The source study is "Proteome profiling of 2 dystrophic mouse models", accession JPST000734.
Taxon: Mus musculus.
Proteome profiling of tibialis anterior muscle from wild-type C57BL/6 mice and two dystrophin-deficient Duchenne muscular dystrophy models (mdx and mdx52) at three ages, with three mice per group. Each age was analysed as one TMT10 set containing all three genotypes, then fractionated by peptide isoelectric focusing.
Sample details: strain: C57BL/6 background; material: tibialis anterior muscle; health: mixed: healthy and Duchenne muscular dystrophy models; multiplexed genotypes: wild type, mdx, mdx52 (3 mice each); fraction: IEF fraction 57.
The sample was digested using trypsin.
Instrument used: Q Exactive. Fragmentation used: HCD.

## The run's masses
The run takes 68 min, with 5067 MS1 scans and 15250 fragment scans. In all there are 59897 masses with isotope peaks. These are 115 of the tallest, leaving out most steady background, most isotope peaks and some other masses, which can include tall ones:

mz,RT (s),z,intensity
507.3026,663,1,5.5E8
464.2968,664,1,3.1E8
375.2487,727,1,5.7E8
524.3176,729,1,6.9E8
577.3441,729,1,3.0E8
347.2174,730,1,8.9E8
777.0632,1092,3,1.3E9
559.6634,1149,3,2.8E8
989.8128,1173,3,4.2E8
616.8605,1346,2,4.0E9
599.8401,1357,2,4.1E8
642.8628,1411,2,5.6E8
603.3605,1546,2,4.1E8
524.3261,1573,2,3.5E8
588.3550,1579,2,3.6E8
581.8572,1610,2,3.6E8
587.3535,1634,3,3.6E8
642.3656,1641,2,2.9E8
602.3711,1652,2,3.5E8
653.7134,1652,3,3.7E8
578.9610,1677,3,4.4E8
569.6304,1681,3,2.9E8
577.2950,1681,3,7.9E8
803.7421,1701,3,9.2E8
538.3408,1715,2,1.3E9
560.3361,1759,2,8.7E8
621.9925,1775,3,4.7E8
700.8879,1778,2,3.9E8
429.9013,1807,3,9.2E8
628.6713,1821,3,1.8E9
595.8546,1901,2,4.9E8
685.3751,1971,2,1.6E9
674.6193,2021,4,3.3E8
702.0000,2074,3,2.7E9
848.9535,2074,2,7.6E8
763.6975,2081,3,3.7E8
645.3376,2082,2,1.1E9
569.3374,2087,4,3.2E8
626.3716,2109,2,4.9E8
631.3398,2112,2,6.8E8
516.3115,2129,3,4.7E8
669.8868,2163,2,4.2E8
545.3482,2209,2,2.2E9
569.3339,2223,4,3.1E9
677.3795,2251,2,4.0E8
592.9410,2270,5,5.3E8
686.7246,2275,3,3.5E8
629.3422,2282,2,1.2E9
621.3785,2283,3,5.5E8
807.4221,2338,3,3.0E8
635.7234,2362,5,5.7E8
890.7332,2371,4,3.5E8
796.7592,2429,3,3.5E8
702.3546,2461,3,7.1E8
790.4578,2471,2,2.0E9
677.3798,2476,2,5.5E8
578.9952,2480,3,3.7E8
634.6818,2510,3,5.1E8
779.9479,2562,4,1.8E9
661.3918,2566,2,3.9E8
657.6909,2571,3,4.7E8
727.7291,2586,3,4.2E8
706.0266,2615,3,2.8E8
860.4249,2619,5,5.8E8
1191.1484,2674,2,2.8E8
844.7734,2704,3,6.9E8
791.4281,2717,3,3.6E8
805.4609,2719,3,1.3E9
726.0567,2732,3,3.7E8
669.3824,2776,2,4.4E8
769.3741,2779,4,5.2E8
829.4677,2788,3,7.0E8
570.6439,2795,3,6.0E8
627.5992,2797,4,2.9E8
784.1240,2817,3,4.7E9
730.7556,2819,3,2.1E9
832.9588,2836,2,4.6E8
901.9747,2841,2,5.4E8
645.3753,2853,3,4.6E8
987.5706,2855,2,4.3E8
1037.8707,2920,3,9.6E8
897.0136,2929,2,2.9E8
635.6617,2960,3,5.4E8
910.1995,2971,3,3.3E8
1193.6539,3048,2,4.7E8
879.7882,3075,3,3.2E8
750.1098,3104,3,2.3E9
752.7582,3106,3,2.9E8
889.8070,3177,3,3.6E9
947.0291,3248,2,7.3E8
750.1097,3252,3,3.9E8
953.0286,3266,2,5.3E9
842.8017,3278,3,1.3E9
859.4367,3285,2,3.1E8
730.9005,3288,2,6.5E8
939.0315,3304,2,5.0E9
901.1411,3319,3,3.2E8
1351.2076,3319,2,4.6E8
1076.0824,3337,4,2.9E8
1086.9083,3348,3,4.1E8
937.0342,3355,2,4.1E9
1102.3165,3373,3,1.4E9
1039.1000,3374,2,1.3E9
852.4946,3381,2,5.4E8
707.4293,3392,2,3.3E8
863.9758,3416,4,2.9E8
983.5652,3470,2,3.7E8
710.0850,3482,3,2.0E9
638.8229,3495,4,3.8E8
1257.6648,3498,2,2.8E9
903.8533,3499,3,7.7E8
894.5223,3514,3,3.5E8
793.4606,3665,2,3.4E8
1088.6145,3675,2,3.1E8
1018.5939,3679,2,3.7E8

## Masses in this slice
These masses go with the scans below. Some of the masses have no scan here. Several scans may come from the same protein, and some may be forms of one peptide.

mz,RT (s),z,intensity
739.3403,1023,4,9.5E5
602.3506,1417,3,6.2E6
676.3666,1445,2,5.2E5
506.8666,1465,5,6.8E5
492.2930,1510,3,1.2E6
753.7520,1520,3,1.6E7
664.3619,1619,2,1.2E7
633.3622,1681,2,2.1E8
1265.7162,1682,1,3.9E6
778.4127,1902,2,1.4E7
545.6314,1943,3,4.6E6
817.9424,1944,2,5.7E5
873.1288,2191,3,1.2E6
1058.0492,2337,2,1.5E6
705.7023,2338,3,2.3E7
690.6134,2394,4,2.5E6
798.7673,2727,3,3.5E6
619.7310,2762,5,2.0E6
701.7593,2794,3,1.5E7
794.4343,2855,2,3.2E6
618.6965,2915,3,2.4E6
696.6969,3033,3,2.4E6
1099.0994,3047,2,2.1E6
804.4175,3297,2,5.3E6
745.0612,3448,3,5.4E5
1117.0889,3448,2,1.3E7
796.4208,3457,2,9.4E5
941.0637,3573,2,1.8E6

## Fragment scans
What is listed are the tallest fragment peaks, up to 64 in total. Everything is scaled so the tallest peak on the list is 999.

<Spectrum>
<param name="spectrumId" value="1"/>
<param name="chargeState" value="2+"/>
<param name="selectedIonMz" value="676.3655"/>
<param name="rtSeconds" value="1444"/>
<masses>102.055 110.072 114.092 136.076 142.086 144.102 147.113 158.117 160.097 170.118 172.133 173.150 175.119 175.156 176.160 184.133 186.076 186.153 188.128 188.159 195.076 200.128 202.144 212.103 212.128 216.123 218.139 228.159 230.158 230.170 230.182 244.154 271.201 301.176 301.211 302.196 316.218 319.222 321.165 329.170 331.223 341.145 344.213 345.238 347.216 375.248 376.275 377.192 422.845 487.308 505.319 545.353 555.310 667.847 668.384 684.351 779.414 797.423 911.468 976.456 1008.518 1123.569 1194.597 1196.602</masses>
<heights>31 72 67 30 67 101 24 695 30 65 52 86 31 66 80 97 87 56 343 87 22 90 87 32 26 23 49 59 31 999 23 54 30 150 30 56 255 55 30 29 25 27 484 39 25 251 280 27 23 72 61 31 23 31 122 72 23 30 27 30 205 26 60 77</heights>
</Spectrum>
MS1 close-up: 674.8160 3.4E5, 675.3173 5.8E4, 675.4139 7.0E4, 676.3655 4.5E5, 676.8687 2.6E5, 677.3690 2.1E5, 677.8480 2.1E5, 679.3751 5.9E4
Suggested sequence: (+229.16)-NPNEYEK(+229.16)
Posterior probability: 0.99
Could also be: none
Explained peaks:
230.170: intact tag
344.213: b1
376.275: y1
316.218: a1
1008.518: y6
668.384: y3
487.308: y2-H2O
684.351: b4
505.319: y2
102.055: immonium E
667.847: parent-NH3^2
136.076: immonium Y
797.423: y4
976.456: b6
341.145: int. PNE
911.468: y5
779.414: y4-H2O
555.310: b3

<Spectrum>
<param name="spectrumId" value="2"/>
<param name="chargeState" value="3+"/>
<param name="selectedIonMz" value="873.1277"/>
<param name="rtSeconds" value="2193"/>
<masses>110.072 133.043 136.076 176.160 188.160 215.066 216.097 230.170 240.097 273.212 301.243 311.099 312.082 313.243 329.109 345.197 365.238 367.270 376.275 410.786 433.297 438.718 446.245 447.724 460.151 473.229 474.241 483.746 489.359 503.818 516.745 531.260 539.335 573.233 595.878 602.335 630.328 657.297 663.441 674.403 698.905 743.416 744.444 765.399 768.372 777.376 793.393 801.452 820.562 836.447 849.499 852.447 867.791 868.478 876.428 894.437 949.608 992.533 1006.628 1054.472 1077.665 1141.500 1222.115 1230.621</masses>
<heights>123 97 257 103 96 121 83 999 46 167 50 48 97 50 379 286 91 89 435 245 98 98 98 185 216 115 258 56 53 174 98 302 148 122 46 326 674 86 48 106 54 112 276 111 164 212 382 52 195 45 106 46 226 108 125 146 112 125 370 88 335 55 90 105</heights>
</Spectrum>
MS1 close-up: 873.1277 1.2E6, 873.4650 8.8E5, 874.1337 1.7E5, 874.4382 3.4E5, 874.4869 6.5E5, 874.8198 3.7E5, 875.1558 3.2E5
Suggested sequence: (+229.16)-DEGVYTC(+57.02)SATNLAGESK(+229.16)K(+229.16)
Posterior probability: 0.99
Could also be: none
Explained peaks:
230.170: intact tag
630.328: b4
376.275: y1
793.393: b5
1006.628: y5
1077.665: y6
602.335: a4
531.260: b3
345.197: b1
474.241: b2
136.076: immonium Y
410.786: y3^2
820.562: y3
503.818: y5^2
539.335: y6^2
894.437: b6
876.428: b6-H2O
949.608: y4
765.399: a5
446.245: a2
133.043: immonium C(cam)
367.270: y2^2
1054.472: b7
216.097: int. TN
1141.500: b8
595.878: y7^2

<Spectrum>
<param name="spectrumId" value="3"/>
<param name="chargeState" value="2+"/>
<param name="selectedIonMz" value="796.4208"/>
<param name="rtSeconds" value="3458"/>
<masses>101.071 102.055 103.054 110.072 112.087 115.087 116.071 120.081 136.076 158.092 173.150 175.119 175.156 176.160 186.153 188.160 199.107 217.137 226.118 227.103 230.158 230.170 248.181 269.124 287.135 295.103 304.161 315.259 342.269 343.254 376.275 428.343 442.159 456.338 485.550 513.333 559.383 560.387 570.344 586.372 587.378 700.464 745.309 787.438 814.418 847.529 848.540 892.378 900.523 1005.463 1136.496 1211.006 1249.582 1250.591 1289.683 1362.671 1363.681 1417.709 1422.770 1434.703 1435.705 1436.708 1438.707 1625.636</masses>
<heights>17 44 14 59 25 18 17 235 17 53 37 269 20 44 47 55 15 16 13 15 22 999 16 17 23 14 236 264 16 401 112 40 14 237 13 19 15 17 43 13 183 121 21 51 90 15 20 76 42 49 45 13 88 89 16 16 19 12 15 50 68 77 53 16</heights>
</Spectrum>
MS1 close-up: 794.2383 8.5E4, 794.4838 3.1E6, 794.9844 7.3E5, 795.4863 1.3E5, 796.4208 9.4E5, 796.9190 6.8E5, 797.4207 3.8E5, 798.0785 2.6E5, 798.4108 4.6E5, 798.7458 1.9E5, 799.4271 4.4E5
Suggested sequence: (+229.16)-IIMLFTD(-18.01)GGEER
Posterior probability: 0.60
Could also be: (+229.16)-IIMLFT(-18.01)DGGEER (0.15); (+229.16)-IIMLFTDGGE(-18.01)ER (0.10)
Explained peaks, taking the likeliest candidate:
230.170: intact tag
343.254: b1
175.119: y1
315.259: a1
456.338: b2
304.161: y2
120.081: immonium F
587.378: b3
700.464: b4
1250.591: y11 M+1
1249.582: y11
892.378: y8
158.092: y1-NH3
1005.463: y9
1136.496: y10
102.055: immonium E
428.343: a2
112.087: immonium R-NH3
287.135: y2-NH3
745.309: y7
559.383: a3
847.529: b5

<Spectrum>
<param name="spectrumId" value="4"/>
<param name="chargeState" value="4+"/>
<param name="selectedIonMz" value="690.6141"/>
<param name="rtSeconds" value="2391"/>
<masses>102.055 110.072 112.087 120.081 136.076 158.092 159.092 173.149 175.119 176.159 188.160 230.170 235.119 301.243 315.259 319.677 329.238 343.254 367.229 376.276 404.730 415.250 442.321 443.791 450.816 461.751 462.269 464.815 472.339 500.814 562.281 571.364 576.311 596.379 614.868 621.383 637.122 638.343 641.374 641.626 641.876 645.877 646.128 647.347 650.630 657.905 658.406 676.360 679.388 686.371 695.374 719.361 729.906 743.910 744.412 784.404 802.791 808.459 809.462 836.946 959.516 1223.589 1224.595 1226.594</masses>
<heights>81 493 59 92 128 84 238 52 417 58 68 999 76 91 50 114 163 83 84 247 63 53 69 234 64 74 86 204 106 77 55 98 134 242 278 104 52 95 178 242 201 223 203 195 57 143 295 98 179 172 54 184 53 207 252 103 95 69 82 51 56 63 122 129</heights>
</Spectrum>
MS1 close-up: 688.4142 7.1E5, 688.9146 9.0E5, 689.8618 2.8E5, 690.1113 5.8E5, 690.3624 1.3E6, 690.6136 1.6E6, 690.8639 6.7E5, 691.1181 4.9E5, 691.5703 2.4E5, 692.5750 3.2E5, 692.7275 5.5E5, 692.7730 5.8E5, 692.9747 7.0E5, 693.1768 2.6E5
Suggested sequence: (+229.16)-AK(+229.16)LDNLDEEWATEHASQVSR isolated at M+2
Posterior probability: 0.99
Could also be: none
Explained peaks:
230.170: intact tag
110.072: immonium H
175.119: y1
614.868: b7^2
744.412: b9^2 M+1
159.092: immonium W
443.791: b4^2
743.910: b9^2
647.347: y6
679.388: b8^2
576.311: y5
784.404: y7
158.092: y1-NH3
102.055: immonium E
500.814: b5^2
112.087: immonium R-NH3
836.946: b10^2

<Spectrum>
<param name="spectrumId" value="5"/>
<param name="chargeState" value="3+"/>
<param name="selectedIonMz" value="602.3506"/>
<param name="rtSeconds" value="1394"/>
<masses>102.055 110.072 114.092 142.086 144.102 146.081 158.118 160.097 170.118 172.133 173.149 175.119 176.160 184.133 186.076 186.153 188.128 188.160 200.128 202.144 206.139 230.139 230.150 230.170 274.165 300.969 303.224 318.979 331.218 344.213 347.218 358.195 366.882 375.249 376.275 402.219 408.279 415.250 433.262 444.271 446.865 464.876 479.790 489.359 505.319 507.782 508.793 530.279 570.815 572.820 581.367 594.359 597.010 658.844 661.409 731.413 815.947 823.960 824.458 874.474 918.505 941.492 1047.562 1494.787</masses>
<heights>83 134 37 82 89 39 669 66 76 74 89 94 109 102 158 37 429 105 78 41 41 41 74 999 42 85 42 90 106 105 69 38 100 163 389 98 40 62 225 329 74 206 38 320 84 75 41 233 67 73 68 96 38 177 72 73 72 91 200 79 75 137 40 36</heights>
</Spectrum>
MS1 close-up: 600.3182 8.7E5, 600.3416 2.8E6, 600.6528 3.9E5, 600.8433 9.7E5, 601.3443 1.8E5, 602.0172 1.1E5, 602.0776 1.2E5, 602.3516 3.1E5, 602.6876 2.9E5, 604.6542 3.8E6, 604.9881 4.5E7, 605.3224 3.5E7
Suggested sequence: (+229.16)-NAK(+229.16)DEQGDLK(+229.16)
Posterior probability: 0.99
Could also be: none
Explained peaks:
230.170: intact tag
376.275: y1
444.271: b4^2
489.359: y2
658.844: b8^2
344.213: b1
102.055: immonium E
918.505: y6
731.413: y9^2
572.820: b6^2
661.409: y4
415.250: b2
508.793: b5^2

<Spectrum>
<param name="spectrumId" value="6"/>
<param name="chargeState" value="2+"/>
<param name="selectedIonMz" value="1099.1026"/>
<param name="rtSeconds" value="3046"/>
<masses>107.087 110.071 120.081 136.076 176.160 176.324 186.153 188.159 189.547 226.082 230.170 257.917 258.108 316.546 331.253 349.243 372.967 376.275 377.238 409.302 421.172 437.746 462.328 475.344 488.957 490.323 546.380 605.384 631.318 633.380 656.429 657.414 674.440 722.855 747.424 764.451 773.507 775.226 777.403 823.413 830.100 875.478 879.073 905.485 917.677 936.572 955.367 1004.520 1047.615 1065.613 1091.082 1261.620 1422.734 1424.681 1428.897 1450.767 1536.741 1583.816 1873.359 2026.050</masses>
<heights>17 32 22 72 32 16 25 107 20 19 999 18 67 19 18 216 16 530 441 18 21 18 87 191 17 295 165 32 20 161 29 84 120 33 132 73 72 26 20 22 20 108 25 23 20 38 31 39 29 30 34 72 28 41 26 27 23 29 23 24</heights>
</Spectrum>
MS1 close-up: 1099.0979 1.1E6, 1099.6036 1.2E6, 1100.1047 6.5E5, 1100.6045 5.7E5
Suggested sequence: (+229.16)-FLE(+14.02)NQEQEYVQAVK(+229.16)
Posterior probability: 0.90
Could also be: none
Explained peaks:
230.170: intact tag
376.275: y1
377.238: b1
490.323: b2
349.243: a1
475.344: y2
546.380: y3
633.380: b3
747.424: b4
674.440: y4
875.478: b5
462.328: a2
657.414: y4-NH3
1261.620: b8
136.076: immonium Y
773.507: y5
258.108: int. E(+14.02)N
1424.681: b9
1004.520: b6
936.572: y6
605.384: a3
1065.613: y7
656.429: y4-H2O
1450.767: y10
120.081: immonium F
421.172: int. QEY

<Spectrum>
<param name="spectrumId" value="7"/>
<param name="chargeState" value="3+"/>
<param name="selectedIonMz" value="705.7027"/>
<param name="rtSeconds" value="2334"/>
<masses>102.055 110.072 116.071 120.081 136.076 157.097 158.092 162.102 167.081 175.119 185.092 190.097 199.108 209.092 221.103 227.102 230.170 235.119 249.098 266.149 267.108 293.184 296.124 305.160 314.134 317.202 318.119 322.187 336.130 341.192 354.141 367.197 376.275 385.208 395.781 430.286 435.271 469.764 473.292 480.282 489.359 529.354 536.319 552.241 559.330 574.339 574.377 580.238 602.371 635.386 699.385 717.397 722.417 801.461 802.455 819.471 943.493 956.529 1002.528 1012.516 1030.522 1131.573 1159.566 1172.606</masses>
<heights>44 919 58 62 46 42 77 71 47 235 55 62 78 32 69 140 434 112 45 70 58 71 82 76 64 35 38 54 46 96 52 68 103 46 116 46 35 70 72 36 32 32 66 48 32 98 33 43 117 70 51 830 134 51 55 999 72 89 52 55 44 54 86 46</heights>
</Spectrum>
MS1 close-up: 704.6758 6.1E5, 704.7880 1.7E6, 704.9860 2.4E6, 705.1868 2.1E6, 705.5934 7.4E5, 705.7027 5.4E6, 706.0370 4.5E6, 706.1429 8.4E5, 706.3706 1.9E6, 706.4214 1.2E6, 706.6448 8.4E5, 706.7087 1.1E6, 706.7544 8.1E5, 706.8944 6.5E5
Suggested sequence: (+42.01)-TTK(+229.16)DPESEHPSVTLFR
Posterior probability: 0.99
Could also be: none
Explained peaks:
819.471: y7
110.072: immonium H
717.397: b4
230.170: intact tag
175.119: y1
227.102: b2-H2O
722.417: y6
602.371: b3
235.119: int. HP
574.339: int. TK(+229.16)D
956.529: y8
1159.566: b8
296.124: int. PES-H2O
158.092: y1-NH3
305.160: y2-NH3
473.292: int. K(+229.16)D
943.493: b6
635.386: y5
469.764: y8-H2O^2
536.319: y4
314.134: int. PES
120.081: immonium F
116.071: a1
267.108: int. EH
185.092: int. PS
1012.516: b7-H2O
1131.573: a8
322.187: y2
354.141: int. SEH
1002.528: a7
801.461: y7-H2O
699.385: b4-H2O
167.081: int. PS-H2O
336.130: int. SEH-H2O
1172.606: y10
385.208: int. PSVT
249.098: int. EH-H2O
102.055: immonium E
1030.522: b7
580.238: int. PESEH
157.097: int. PS-CO
435.271: y3
574.377: a3

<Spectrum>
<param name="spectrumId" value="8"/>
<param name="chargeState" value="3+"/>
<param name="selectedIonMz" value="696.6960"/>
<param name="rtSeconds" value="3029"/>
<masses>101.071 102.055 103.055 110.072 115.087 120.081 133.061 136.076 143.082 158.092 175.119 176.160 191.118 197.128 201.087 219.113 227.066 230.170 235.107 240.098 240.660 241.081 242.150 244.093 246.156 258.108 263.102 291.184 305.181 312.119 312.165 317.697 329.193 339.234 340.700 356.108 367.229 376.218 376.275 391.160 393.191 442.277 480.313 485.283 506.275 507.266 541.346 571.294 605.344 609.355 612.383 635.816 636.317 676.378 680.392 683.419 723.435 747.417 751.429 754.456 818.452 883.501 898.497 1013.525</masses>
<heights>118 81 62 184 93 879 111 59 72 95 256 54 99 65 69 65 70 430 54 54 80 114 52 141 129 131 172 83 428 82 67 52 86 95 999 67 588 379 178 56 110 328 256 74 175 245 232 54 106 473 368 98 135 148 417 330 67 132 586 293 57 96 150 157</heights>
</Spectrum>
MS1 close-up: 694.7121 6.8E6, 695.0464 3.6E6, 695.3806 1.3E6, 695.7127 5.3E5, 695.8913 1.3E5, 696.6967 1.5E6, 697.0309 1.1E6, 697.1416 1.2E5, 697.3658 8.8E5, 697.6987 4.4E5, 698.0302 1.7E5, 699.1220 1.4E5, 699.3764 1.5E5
Suggested sequence: (+229.16)-HIEAAFDQEAAAVLM(+15.99)AR
Posterior probability: 0.99
Could also be: none
Explained peaks:
340.700: b4^2
120.081: immonium F
367.229: b1
751.429: b5
609.355: b3
230.170: intact tag
305.181: b3^2
680.392: b4
376.218: b5^2
612.383: y6-CH4SO
683.419: y7-CH4SO
442.277: y4-CH4SO
754.456: y8-CH4SO
175.119: y1
480.313: b2
507.266: b7^2
541.346: y5-CH4SO
110.072: immonium H
506.275: y4
263.102: int. FD
1013.525: b7
898.497: b6
676.378: y6
244.093: int. DQ
636.317: b9^2 M+1
747.417: y7
258.108: int. QE
246.156: y2
101.071: immonium Q
393.191: y3
605.344: y5
191.118: int. AF-CO
635.816: b9^2
883.501: y9-CH4SO
339.234: a1
158.092: y1-NH3
115.087: int. AA-CO
329.193: y3-CH4SO
102.055: immonium E
240.660: b2^2
143.082: int. AA
201.087: int. EA
723.435: a5
219.113: int. AF
818.452: y8
391.160: int. FDQ
571.294: b8^2
240.098: int. QE-H2O
235.107: int. FD-CO
242.150: int. AAV

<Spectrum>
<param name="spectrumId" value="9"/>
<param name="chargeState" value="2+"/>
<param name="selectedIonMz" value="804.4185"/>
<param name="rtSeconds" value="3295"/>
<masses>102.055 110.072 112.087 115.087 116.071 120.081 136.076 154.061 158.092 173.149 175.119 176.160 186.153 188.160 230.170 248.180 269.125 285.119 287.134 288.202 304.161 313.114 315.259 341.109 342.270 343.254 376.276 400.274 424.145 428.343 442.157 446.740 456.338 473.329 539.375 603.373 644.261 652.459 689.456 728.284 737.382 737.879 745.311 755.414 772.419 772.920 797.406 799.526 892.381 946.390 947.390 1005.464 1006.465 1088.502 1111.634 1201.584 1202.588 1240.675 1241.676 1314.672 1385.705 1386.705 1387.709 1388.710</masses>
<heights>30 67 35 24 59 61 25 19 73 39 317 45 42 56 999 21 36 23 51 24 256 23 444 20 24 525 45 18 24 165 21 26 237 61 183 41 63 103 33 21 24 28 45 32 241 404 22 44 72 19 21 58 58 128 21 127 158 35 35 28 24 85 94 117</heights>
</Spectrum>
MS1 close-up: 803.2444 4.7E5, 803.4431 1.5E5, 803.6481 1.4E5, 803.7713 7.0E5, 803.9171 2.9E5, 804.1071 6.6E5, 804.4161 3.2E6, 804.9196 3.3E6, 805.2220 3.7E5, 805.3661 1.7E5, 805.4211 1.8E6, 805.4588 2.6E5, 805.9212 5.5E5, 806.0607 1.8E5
Suggested sequence: (+229.16)-IIM(+15.99)LFTD(-18.01)GGEER
Posterior probability: 0.75
Could also be: (+229.16)-IIM(+15.99)LFTDGGE(-18.01)ER (0.10); none of these (0.15)
Explained peaks, taking the likeliest candidate:
230.170: intact tag
343.254: b1
315.259: a1
772.920: parent-CH4SO^2 M+1
175.119: y1
304.161: y2
772.419: parent-CH4SO^2
456.338: b2
539.375: b3-CH4SO
428.343: a2
1202.588: y11-CH4SO M+1
1088.502: y10-CH4SO
1201.584: y11-CH4SO
652.459: b4-CH4SO
158.092: y1-NH3
892.381: y8
644.261: y6
120.081: immonium F
1006.465: y9 M+1
1005.464: y9
287.134: y2-NH3
745.311: y7
799.526: b5-CH4SO
603.373: b3
1241.676: b10-CH4SO M+1
1240.675: b10-CH4SO
112.087: immonium R-NH3
102.055: immonium E
313.114: int. TD(-18.01)GG
728.284: y7-NH3
1111.634: b9-CH4SO
341.109: int. D(-18.01)GGE

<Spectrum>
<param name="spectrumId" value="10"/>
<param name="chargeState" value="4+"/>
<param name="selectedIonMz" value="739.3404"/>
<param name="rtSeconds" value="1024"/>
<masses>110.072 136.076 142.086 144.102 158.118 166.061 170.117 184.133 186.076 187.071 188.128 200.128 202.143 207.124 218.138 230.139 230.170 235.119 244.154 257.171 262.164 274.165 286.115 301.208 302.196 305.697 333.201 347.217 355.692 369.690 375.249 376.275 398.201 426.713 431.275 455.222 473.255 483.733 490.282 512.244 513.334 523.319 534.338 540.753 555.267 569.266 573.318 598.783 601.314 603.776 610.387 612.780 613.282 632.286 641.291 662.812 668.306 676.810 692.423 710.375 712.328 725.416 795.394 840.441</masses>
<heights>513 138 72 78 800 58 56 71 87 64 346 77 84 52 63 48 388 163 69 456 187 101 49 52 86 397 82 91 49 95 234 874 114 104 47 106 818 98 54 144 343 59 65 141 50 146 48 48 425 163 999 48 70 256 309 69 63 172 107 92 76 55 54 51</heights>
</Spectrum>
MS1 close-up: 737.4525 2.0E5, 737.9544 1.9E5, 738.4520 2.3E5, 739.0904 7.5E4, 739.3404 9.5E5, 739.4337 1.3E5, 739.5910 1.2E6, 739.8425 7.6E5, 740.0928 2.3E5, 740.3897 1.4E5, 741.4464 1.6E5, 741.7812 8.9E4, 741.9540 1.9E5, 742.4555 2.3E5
Suggested sequence: (+229.16)-AGDQHGGGGGGGSGAAGGGGGENYDDPHK(+229.16)
Posterior probability: 0.99
Could also be: none
Explained peaks:
610.387: y3
376.275: y1
473.255: b3
110.072: immonium H
257.171: y2^2
601.314: b4
305.697: y3^2
230.170: intact tag
513.334: y2
641.291: b14^2
632.286: b14-H2O^2
676.810: b15^2
603.776: b13-H2O^2
235.119: int. PH
569.266: b12^2
512.244: b10^2
540.753: b11^2
136.076: immonium Y
398.201: b6^2
455.222: b8^2
426.713: b7^2
483.733: b9^2
369.690: b5^2
712.328: b16^2
613.282: b13^2 M+1
187.071: int. GE
725.416: y4
795.394: b6
207.124: int. PH-CO
301.208: b1
840.441: y5
612.780: b13^2
573.318: a4

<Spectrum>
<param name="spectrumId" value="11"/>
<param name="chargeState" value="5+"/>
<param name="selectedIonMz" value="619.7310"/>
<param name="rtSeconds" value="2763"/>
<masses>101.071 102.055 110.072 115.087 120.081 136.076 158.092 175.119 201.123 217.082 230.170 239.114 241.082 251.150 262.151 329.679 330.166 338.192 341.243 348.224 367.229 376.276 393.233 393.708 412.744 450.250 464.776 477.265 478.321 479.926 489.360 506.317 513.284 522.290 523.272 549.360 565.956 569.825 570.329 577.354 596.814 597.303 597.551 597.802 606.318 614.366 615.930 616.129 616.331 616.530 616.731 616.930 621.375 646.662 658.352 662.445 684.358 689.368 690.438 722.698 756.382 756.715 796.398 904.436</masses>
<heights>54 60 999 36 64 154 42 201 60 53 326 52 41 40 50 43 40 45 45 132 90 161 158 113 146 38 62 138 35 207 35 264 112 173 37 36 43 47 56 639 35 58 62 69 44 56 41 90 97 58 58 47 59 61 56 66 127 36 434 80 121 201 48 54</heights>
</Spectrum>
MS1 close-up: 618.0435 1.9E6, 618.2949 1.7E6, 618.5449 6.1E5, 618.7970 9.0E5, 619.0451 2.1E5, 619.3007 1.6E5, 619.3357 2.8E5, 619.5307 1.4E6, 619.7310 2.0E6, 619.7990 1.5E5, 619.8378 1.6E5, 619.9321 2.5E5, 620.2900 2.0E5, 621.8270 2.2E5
Suggested sequence: (+229.16)-YLALHTDLLEEEARQEEEYK(+229.16)R isolated at M+1
Posterior probability: 0.98
Could also be: none
Explained peaks:
110.072: immonium H
577.354: b3
690.438: b4
230.170: intact tag
506.317: b2
479.926: y9^3
756.715: y16^3 M+1
175.119: y1
522.290: b7^2
393.233: b1
136.076: immonium Y
412.744: y4^2
477.265: y5^2
348.224: y3^2
684.358: y14^3
756.382: y16^3
513.284: b7-H2O^2
616.331: parent-NH3^5 M+1
616.129: parent-NH3^5
722.698: y15^3
597.802: y7-NH3^2 M+1
662.445: a4
464.776: b6^2
646.662: y13^3
102.055: immonium E
616.731: parent-NH3^5 M+3
616.530: parent-NH3^5 M+2
597.303: y7-NH3^2
570.329: b8-H2O^2 M+1
904.436: y12-NH3^2
101.071: immonium Q
217.082: int. TD
239.114: int. HT
569.825: b8-H2O^2
565.956: y11^3
158.092: y1-NH3
615.930: parent-H2O^5
251.150: int. LH
330.166: int. TDL
549.360: a3
478.321: a2
596.814: y7-H2O^2

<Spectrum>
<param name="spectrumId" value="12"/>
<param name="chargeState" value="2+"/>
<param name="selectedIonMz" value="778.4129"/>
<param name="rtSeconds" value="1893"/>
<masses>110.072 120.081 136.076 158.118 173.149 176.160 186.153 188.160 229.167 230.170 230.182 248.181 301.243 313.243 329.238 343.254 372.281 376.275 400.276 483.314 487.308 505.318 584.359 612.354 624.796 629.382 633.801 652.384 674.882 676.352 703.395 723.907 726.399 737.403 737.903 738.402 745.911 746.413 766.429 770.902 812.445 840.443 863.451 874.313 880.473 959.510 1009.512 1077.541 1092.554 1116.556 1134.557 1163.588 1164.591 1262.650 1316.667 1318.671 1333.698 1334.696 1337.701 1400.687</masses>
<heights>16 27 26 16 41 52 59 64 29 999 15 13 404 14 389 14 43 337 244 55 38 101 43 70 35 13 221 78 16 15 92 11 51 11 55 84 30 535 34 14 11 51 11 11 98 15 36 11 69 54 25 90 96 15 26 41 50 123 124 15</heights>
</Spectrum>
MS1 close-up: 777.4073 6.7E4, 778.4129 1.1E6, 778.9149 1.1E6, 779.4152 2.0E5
Suggested sequence: (+229.16)-VAM(+15.99)ENNFEK(+229.16)
Posterior probability: 0.99
Could also be: none
Explained peaks:
230.170: intact tag
746.413: parent-CH4SO^2
301.243: a1
329.238: b1
376.275: y1
400.276: b2
505.318: y2
880.473: y5
1164.591: y8-CH4SO M+1
1163.588: y8-CH4SO
652.384: y3
612.354: b4-CH4SO
1092.554: y7-CH4SO
483.314: b3-CH4SO
1116.556: b8-CH4SO
840.443: b6-CH4SO
726.399: b5-CH4SO
372.281: a2
487.308: y2-H2O
1009.512: y6
766.429: y4
120.081: immonium F
676.352: b4
863.451: y5-NH3

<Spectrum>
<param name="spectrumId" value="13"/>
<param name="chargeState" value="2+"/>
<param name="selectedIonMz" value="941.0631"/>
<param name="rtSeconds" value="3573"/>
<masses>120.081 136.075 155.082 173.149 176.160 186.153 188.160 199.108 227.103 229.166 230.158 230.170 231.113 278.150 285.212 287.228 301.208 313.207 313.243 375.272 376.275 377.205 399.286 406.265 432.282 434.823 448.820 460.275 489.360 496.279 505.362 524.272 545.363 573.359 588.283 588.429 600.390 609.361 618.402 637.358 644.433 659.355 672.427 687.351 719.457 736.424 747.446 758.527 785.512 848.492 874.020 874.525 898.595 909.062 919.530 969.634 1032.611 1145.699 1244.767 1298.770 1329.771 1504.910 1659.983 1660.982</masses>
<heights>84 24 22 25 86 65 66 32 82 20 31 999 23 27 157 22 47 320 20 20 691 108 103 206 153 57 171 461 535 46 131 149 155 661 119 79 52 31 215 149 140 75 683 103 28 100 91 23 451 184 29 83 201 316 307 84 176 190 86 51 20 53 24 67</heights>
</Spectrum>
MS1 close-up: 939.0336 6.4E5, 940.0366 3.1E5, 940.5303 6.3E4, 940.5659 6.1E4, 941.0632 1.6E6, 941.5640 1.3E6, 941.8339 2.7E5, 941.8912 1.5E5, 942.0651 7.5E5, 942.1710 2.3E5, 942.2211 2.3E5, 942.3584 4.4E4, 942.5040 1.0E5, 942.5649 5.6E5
Suggested sequence: (+229.16)-M(+15.99)FLVLIATEELK(+229.16)
Posterior probability: 0.99
Could also be: none
Explained peaks:
230.170: intact tag
376.275: y1
672.427: b4-CH4SO
573.359: b3-CH4SO
489.360: y2
460.275: b2-CH4SO
785.512: b5-CH4SO
909.062: parent-CH4SO^2
919.530: y6
618.402: y3
898.595: b6-CH4SO
1145.699: y8
848.492: y5
1032.611: y7
524.272: b2
637.358: b3
377.205: b1
736.424: b4
747.446: y4
1244.767: y9
120.081: immonium F
969.634: b7-CH4SO
1504.910: y11
600.390: y3-H2O
496.279: a2
609.361: a3

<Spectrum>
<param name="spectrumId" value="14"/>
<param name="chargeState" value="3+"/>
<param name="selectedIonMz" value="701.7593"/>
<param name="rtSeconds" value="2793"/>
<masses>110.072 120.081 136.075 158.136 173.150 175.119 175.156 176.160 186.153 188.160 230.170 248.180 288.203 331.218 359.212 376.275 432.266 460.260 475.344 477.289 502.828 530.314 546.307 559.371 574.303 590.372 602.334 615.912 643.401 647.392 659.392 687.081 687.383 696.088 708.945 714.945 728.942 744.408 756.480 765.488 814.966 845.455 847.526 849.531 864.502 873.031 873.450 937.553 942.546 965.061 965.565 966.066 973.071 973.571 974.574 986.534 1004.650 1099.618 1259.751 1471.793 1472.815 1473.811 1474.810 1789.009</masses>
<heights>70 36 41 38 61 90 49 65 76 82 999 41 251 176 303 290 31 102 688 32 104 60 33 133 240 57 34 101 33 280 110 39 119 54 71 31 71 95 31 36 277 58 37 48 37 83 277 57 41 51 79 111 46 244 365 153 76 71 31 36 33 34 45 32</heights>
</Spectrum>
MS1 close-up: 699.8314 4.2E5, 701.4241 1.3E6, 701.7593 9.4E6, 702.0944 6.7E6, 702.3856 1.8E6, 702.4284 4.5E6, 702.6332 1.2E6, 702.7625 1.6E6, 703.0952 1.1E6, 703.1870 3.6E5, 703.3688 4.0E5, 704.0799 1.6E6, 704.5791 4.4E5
Suggested sequence: (+229.16)-ETNLGEIIK(+229.16)GDVK(+229.16)
Posterior probability: 0.99
Could also be: none
Explained peaks:
230.170: intact tag
475.344: y2
359.212: b1
376.275: y1
647.392: y4
814.966: b11^2
873.450: b6
574.303: b3
331.218: a1
986.534: b7
559.371: y6^2
687.383: b4
659.392: a4
502.828: y5^2
460.260: b2
615.912: y7^2
744.408: b5
873.031: y12^2
1004.650: y5
708.945: y9^2
1099.618: b8
728.942: b9^2
530.314: int. K(+229.16)GD
845.455: a6
590.372: y3
696.088: parent-NH3^3
864.502: b12^2
765.488: y10^2
643.401: int. IK(+229.16)GD
546.307: a3
432.266: a2
756.480: y10-H2O^2

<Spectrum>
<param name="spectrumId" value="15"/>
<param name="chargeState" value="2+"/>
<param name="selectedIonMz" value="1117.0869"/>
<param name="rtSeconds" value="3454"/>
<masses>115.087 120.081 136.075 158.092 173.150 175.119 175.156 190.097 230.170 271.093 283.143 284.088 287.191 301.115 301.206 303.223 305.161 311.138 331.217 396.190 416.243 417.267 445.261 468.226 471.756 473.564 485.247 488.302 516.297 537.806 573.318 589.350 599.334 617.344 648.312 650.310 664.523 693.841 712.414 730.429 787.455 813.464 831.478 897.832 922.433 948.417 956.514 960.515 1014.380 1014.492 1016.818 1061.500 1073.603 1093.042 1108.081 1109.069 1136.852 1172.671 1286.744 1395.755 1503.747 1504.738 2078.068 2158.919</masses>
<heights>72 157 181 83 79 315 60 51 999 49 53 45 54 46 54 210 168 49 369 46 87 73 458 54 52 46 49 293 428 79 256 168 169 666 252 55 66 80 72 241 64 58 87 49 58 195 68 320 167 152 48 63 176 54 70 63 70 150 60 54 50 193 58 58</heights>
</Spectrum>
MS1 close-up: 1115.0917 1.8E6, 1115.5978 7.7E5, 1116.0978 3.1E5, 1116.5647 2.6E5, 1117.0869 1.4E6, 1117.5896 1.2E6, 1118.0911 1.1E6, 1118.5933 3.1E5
Suggested sequence: (+229.16)-TNATITELVIGNEYYFR
Posterior probability: 0.99
Could also be: none
Explained peaks:
230.170: intact tag
617.344: b4
445.261: b2
516.297: b3
331.217: b1
960.515: b7
175.119: y1
488.302: a3
648.312: y4
730.429: b5
303.223: a1
948.417: y7
136.075: immonium Y
1073.603: b8
599.334: b4-H2O
305.161: y2-NH3
589.350: a4
120.081: immonium F
1172.671: b9
831.478: b6
158.092: y1-NH3
417.267: a2
712.414: b5-H2O
1108.081: parent-H2O^2
1061.500: y8
813.464: b6-H2O
468.226: y3-NH3
283.143: int. YF-CO
1503.747: y12
485.247: y3
311.138: int. YF
301.115: int. GNE

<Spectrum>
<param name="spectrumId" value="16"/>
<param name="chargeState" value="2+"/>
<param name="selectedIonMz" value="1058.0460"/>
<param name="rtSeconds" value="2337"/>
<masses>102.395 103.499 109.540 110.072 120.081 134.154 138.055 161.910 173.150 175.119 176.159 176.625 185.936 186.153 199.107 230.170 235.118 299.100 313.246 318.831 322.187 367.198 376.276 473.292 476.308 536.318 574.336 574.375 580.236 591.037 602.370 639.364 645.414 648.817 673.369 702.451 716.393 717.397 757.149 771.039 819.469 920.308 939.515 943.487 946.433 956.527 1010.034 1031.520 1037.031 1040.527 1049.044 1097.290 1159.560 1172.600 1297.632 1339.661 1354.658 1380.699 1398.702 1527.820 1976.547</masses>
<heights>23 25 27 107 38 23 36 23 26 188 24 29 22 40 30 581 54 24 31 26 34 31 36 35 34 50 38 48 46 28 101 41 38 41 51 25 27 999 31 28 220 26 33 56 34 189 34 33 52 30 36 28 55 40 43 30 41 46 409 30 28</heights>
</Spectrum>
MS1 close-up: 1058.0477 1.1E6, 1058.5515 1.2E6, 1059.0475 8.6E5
The same neutral mass as scan 7, in a different charge state and at about the same time. Recurring here: scan 7's b6, b8, y1, y2, y4, y7, y8 and y10.
Suggested sequence: (+42.01)-TTK(+229.16)DPESEHPSVTLFR
Posterior probability: 0.99
Could also be: none
Explained peaks:
717.397: b4
230.170: intact tag
1398.702: y12
819.469: y7
956.527: y8
175.119: y1
110.072: immonium H
602.370: b3
943.487: b6
1159.560: b8
235.118: int. HP
536.318: y4
574.375: a3
580.236: int. PESEH
1380.699: y12-H2O
648.817: b9^2
1172.600: y10
120.081: immonium F
574.336: int. TK(+229.16)D
1049.044: parent-H2O^2
473.292: int. K(+229.16)D
322.187: y2

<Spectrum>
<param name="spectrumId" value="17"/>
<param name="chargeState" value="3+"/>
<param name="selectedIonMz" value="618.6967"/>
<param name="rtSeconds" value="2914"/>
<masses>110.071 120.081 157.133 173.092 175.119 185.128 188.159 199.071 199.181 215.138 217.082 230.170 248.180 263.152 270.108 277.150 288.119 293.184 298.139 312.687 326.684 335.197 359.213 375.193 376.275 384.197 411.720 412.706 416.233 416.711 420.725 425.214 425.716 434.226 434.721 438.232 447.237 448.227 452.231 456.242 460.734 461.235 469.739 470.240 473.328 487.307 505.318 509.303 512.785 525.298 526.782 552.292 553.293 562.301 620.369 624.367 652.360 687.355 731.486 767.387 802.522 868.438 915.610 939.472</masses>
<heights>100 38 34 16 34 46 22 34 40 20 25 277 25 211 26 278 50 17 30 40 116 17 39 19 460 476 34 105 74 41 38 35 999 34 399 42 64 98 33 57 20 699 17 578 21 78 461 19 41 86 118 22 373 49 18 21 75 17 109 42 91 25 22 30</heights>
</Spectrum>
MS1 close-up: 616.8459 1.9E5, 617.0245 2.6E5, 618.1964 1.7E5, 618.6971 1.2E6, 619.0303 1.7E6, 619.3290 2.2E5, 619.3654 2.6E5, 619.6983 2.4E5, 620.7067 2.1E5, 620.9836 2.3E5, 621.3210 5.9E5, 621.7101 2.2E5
Suggested sequence: (+229.16)-EGHVDTALALLEK(+229.16)
Posterior probability: 0.99
Could also be: none
Explained peaks:
425.716: b6-H2O^2
461.235: b7-H2O^2
470.240: b7^2
384.197: b5^2
505.318: y2
376.275: y1
434.721: b6^2
553.293: b3
277.150: b3^2
230.170: intact tag
526.782: b8^2
326.684: b4^2
731.486: y4
110.071: immonium H
802.522: y5
525.298: a3
487.307: y2-H2O
652.360: b4
416.233: b2
288.119: int. DTA
562.301: b9^2
185.128: int. AL
767.387: b5
359.213: b1
199.071: int. DT-H2O
157.133: int. AL-CO
939.472: b7
270.108: int. DTA-H2O
217.082: int. DT
868.438: b6
915.610: y6
624.367: a4
375.193: b5-H2O^2
173.092: int. TA

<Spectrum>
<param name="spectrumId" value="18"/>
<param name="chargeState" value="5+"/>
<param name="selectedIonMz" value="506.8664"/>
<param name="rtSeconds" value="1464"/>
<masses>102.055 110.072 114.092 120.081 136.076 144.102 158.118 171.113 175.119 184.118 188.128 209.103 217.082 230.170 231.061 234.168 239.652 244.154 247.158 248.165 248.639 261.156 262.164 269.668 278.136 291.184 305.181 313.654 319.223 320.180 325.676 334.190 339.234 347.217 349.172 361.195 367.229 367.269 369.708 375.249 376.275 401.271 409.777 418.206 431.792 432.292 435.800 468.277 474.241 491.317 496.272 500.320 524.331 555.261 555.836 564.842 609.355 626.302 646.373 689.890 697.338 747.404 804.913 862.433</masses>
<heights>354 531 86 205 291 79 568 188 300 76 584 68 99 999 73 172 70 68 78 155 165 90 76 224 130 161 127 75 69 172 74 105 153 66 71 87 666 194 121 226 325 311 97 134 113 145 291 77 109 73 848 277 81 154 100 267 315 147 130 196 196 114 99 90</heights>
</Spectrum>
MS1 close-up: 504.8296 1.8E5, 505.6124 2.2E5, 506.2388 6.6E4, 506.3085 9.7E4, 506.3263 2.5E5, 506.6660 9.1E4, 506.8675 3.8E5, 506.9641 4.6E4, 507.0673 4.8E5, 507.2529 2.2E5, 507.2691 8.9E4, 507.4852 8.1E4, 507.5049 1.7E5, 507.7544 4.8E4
Suggested sequence: (+229.16)-HELPTDDDSYEEHK(+229.16)K(+229.16)
Posterior probability: 0.99
Could also be: none
Explained peaks:
230.170: intact tag
496.272: b2
367.229: b1
110.072: immonium H
102.055: immonium E
376.275: y1
609.355: b3
136.076: immonium Y
435.800: y3^2
500.320: y4^2
564.842: y5^2
689.890: y7^2
367.269: y2^2
248.639: b2^2
339.234: a1
646.373: y6^2
305.181: b3^2
747.404: y8^2
555.836: y5-H2O^2
804.913: y9^2
217.082: int. TD
862.433: y10^2
468.277: a2
184.118: b1^2
231.061: int. DD
491.317: y4-H2O^2

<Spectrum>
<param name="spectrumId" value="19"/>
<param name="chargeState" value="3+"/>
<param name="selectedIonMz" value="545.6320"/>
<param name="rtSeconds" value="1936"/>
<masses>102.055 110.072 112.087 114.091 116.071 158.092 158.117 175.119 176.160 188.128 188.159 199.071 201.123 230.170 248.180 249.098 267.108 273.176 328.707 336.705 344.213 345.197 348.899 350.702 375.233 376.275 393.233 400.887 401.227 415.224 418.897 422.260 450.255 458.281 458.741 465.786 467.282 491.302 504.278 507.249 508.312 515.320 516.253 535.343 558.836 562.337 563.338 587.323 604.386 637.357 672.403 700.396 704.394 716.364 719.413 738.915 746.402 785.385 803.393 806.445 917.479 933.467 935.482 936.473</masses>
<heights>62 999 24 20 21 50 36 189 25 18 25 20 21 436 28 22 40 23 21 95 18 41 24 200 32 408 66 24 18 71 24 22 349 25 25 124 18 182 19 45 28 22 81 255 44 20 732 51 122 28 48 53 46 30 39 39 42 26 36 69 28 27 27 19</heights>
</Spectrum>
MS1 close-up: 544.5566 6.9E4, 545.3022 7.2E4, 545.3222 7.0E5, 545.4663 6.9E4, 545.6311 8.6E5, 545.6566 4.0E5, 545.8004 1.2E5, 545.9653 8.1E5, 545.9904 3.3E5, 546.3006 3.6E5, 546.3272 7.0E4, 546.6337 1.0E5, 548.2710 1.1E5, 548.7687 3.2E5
Suggested sequence: (+229.16)-YGLHESDLDK(+229.16)
Posterior probability: 0.99
Could also be: none
Explained peaks:
110.072: immonium H
563.338: b3
230.170: intact tag
376.275: y1
450.255: b2
535.343: a3
350.702: b4^2
491.302: y2
604.386: y3
516.253: b7^2
415.224: b5^2
806.445: y5
393.233: b1
102.055: immonium E
700.396: b4
672.403: a4
507.249: b7-H2O^2
267.108: int. HE
719.413: y4
917.479: y6-H2O
935.482: y6
458.741: b6^2
422.260: a2
249.098: int. HE-H2O

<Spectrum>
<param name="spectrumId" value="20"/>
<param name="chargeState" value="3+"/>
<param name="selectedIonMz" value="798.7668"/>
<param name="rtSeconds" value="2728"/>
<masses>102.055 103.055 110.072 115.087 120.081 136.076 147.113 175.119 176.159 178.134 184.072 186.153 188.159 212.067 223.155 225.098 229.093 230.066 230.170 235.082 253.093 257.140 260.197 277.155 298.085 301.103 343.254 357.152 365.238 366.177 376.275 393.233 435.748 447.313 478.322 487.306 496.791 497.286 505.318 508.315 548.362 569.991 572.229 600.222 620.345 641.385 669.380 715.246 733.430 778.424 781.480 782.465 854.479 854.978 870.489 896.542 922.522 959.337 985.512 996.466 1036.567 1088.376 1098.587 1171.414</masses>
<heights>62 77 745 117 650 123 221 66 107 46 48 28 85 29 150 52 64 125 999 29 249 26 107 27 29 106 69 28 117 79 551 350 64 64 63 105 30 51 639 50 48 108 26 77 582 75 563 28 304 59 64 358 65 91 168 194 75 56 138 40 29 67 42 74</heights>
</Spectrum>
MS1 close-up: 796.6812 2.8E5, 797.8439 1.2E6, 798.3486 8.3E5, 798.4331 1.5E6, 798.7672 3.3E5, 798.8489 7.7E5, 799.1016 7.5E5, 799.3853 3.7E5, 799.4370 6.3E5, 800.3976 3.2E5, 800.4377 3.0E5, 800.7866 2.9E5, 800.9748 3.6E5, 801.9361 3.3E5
Suggested sequence: (+229.16)-YLYLRN(+0.98)NQIDHIDEK(+229.16) isolated at M+1
Posterior probability: 0.80
Could also be: (+229.16)-YLYLRNN(+0.98)QIDHIDEK(+229.16) isolated at M+1 (0.05); (+229.16)-YLYLRNNQ(+0.98)IDHIDEK(+229.16) isolated at M+1 (0.05)
Explained peaks, taking the likeliest candidate:
230.170: intact tag
110.072: immonium H
505.318: y2
620.345: y3
669.380: b3
376.275: y1
782.465: b4
393.233: b1
733.430: y4
253.093: int. DH
870.489: y5
985.512: y6
136.076: immonium Y
365.238: a1
487.306: y2-H2O
366.177: int. IDH
641.385: a3
435.748: y5^2
478.322: a2
102.055: immonium E
225.098: int. DH-CO
1036.567: b6-NH3
277.155: int. LY

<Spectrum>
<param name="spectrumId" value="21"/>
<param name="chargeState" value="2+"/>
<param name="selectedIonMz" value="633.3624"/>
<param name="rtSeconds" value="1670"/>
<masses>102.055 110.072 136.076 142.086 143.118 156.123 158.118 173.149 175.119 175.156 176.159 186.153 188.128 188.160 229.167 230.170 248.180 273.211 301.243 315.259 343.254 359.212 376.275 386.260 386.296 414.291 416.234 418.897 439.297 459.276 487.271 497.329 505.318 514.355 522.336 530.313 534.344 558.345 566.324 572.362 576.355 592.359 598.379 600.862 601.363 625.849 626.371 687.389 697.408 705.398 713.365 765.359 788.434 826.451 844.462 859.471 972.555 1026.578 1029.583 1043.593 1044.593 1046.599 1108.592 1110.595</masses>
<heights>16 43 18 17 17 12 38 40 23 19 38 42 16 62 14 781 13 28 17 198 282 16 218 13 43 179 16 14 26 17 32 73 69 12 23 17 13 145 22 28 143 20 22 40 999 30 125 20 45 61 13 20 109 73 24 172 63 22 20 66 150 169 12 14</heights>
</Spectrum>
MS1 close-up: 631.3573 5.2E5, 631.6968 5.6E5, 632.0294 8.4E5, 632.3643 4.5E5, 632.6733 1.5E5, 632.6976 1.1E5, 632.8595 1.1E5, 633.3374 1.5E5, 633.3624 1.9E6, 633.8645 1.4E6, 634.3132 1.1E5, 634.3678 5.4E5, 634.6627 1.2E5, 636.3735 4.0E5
Suggested sequence: (+229.16)-LAM(+15.99)EAEK(+229.16)
Posterior probability: 0.99
Could also be: none
Explained peaks:
601.363: parent-CH4SO^2
230.170: intact tag
343.254: b1
376.275: y1
315.259: a1
414.291: b2
859.471: y6-CH4SO
558.345: y3-H2O
576.355: y3
626.371: b4-CH4SO
788.434: y5-CH4SO
497.329: b3-CH4SO
826.451: b6-CH4SO
505.318: y2
705.398: y4
697.408: b5-CH4SO
386.296: a2
687.389: y4-H2O
102.055: immonium E

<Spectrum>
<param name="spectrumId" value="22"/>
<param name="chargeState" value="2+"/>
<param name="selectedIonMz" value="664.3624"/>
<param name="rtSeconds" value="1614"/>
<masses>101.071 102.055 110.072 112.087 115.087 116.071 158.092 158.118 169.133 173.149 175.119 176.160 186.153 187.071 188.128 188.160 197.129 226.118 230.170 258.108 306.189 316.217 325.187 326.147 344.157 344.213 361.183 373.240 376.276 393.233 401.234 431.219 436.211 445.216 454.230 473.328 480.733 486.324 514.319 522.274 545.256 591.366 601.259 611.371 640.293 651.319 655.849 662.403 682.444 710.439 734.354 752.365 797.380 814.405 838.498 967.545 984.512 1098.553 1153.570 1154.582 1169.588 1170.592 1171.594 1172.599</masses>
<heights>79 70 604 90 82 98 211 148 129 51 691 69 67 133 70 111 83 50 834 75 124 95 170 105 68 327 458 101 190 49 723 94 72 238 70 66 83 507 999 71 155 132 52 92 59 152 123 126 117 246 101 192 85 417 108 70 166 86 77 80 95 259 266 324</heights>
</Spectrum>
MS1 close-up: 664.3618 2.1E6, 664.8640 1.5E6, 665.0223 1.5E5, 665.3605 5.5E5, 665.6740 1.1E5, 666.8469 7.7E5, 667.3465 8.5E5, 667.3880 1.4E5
Suggested sequence: (+229.16)-NGLPVQEGER
Posterior probability: 0.99
Could also be: none
Explained peaks:
514.319: b3
230.170: intact tag
401.234: b2
175.119: y1
486.324: a3
361.183: y3
814.405: y7
344.213: b1
710.439: b5
158.092: y1-NH3
325.187: int. PVQ
984.512: y9
187.071: int. EG
169.133: int. PV-CO
655.849: parent-NH3^2
682.444: a5
838.498: b6
373.240: a2
316.217: a1
611.371: b4
112.087: immonium R-NH3
797.380: y7-NH3
197.129: int. PV
101.071: immonium Q
258.108: int. QE
967.545: b7
454.230: int. PVQE
102.055: immonium E
344.157: y3-NH3
640.293: int. PVQEGE
601.259: y5-NH3

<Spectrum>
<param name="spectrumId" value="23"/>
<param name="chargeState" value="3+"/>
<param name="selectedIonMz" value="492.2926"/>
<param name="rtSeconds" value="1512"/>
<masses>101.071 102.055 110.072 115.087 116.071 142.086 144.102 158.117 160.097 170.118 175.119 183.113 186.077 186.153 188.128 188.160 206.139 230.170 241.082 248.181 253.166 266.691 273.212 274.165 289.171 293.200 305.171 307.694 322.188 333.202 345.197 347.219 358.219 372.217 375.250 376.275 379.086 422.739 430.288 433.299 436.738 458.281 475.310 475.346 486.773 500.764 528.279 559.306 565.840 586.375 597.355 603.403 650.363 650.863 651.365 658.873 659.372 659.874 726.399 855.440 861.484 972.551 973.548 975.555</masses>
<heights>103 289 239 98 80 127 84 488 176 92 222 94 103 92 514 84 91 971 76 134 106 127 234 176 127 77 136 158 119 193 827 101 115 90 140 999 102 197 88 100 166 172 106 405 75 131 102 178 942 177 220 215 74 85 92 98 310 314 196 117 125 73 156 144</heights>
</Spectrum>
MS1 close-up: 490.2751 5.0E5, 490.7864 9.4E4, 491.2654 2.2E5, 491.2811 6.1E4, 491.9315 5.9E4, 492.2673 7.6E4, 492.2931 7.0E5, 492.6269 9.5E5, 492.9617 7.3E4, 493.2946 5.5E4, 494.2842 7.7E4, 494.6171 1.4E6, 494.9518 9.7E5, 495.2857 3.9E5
Suggested sequence: (+229.16)-DLREEQVK(+229.16)
Posterior probability: 0.99
Could also be: none
Explained peaks:
376.275: y1
230.170: intact tag
565.840: y7^2
345.197: b1
475.346: y2
102.055: immonium E
597.355: b3-NH3
603.403: y3
422.739: y5-NH3^2
726.399: b4-NH3
586.375: y3-NH3
458.281: b2
436.738: b5^2
307.694: b3^2
500.764: b6^2
861.484: y5
855.440: b5-NH3
101.071: immonium Q
528.279: int. LREE
372.217: b4^2
430.288: a2

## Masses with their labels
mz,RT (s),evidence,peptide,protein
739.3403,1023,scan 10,(+229.16)-AGDQHGGGGGGGSGAAGGGGGENYDDPHK(+229.16),Hnrnpl
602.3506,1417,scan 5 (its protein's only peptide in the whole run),(+229.16)-NAK(+229.16)DEQGDLK(+229.16),Zmym4 (rests on one peptide)
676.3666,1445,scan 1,(+229.16)-NPNEYEK(+229.16),Mybpc1
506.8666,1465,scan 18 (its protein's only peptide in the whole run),(+229.16)-HELPTDDDSYEEHK(+229.16)K(+229.16),Rnf181 (rests on one peptide)
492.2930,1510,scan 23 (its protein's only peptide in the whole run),(+229.16)-DLREEQVK(+229.16),Als2 (rests on one peptide)
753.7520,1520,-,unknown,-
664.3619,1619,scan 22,(+229.16)-NGLPVQEGER,Mybpc1
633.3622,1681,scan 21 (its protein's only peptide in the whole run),(+229.16)-LAM(+15.99)EAEK(+229.16),Cacna2d1 (rests on one peptide)
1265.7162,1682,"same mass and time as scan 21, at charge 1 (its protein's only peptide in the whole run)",(+229.16)-LAM(+15.99)EAEK(+229.16),Cacna2d1 (rests on one peptide)
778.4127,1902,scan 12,(+229.16)-VAM(+15.99)ENNFEK(+229.16),Xirp2
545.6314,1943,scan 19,(+229.16)-YGLHESDLDK(+229.16),Ogdh
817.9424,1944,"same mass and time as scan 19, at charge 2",(+229.16)-YGLHESDLDK(+229.16),Ogdh
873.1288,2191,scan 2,(+229.16)-DEGVYTC(+57.02)SATNLAGESK(+229.16)K(+229.16),Hmcn2
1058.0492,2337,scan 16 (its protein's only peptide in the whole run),(+42.01)-TTK(+229.16)DPESEHPSVTLFR,Acy1 (rests on one peptide)
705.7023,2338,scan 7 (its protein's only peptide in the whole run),(+42.01)-TTK(+229.16)DPESEHPSVTLFR,Acy1 (rests on one peptide)
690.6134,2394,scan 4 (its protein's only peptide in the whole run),(+229.16)-AK(+229.16)LDNLDEEWATEHASQVSR isolated at M+2,Odr4 (rests on one peptide)
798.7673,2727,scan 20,(+229.16)-YLYLRN(+0.98)NQIDHIDEK(+229.16) isolated at M+1 (uncertain),Lum
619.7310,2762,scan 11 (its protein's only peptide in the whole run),(+229.16)-YLALHTDLLEEEARQEEEYK(+229.16)R isolated at M+1,Sfswap (rests on one peptide)
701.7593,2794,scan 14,(+229.16)-ETNLGEIIK(+229.16)GDVK(+229.16),Xirp2
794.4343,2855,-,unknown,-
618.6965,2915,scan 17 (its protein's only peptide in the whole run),(+229.16)-EGHVDTALALLEK(+229.16),Ank1 (rests on one peptide)
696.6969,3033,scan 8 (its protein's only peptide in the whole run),(+229.16)-HIEAAFDQEAAAVLM(+15.99)AR,Sec23b (rests on one peptide)
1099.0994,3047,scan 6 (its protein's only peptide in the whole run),(+229.16)-FLE(+14.02)NQEQEYVQAVK(+229.16),Anxa1 (rests on one peptide)
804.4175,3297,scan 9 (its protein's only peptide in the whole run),(+229.16)-IIM(+15.99)LFTD(-18.01)GGEER (site uncertain),Cacna2d1 (rests on one peptide)
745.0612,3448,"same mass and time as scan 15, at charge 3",(+229.16)-TNATITELVIGNEYYFR,Mybpc1
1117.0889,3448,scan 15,(+229.16)-TNATITELVIGNEYYFR,Mybpc1
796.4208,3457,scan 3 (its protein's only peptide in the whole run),(+229.16)-IIMLFTD(-18.01)GGEER (site uncertain),Cacna2d1 (rests on one peptide)
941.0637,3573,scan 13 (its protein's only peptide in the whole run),(+229.16)-M(+15.99)FLVLIATEELK(+229.16),Twf2 (rests on one peptide)

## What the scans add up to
- Scans 1, 15 and 22: 3 peptides of Myosin-binding protein C, slow-type (Mybpc1, Q6P6L5). These scans cover residues 219-225, 468-477 and 971-987 of its 1124 residues.
- Scans 3, 9 and 21: 2 peptides of Voltage-dependent calcium channel subunit alpha-2/delta-1 (Cacna2d1, O08532). These scans cover residues 100-106 and 357-368 of its 1103 residues.
- Scans 12 and 14: 2 peptides of Xin actin-binding repeat-containing protein 2 (Xirp2, Q4U4S6). These scans cover residues 1070-1082 and 2739-2747 of its 3784 residues.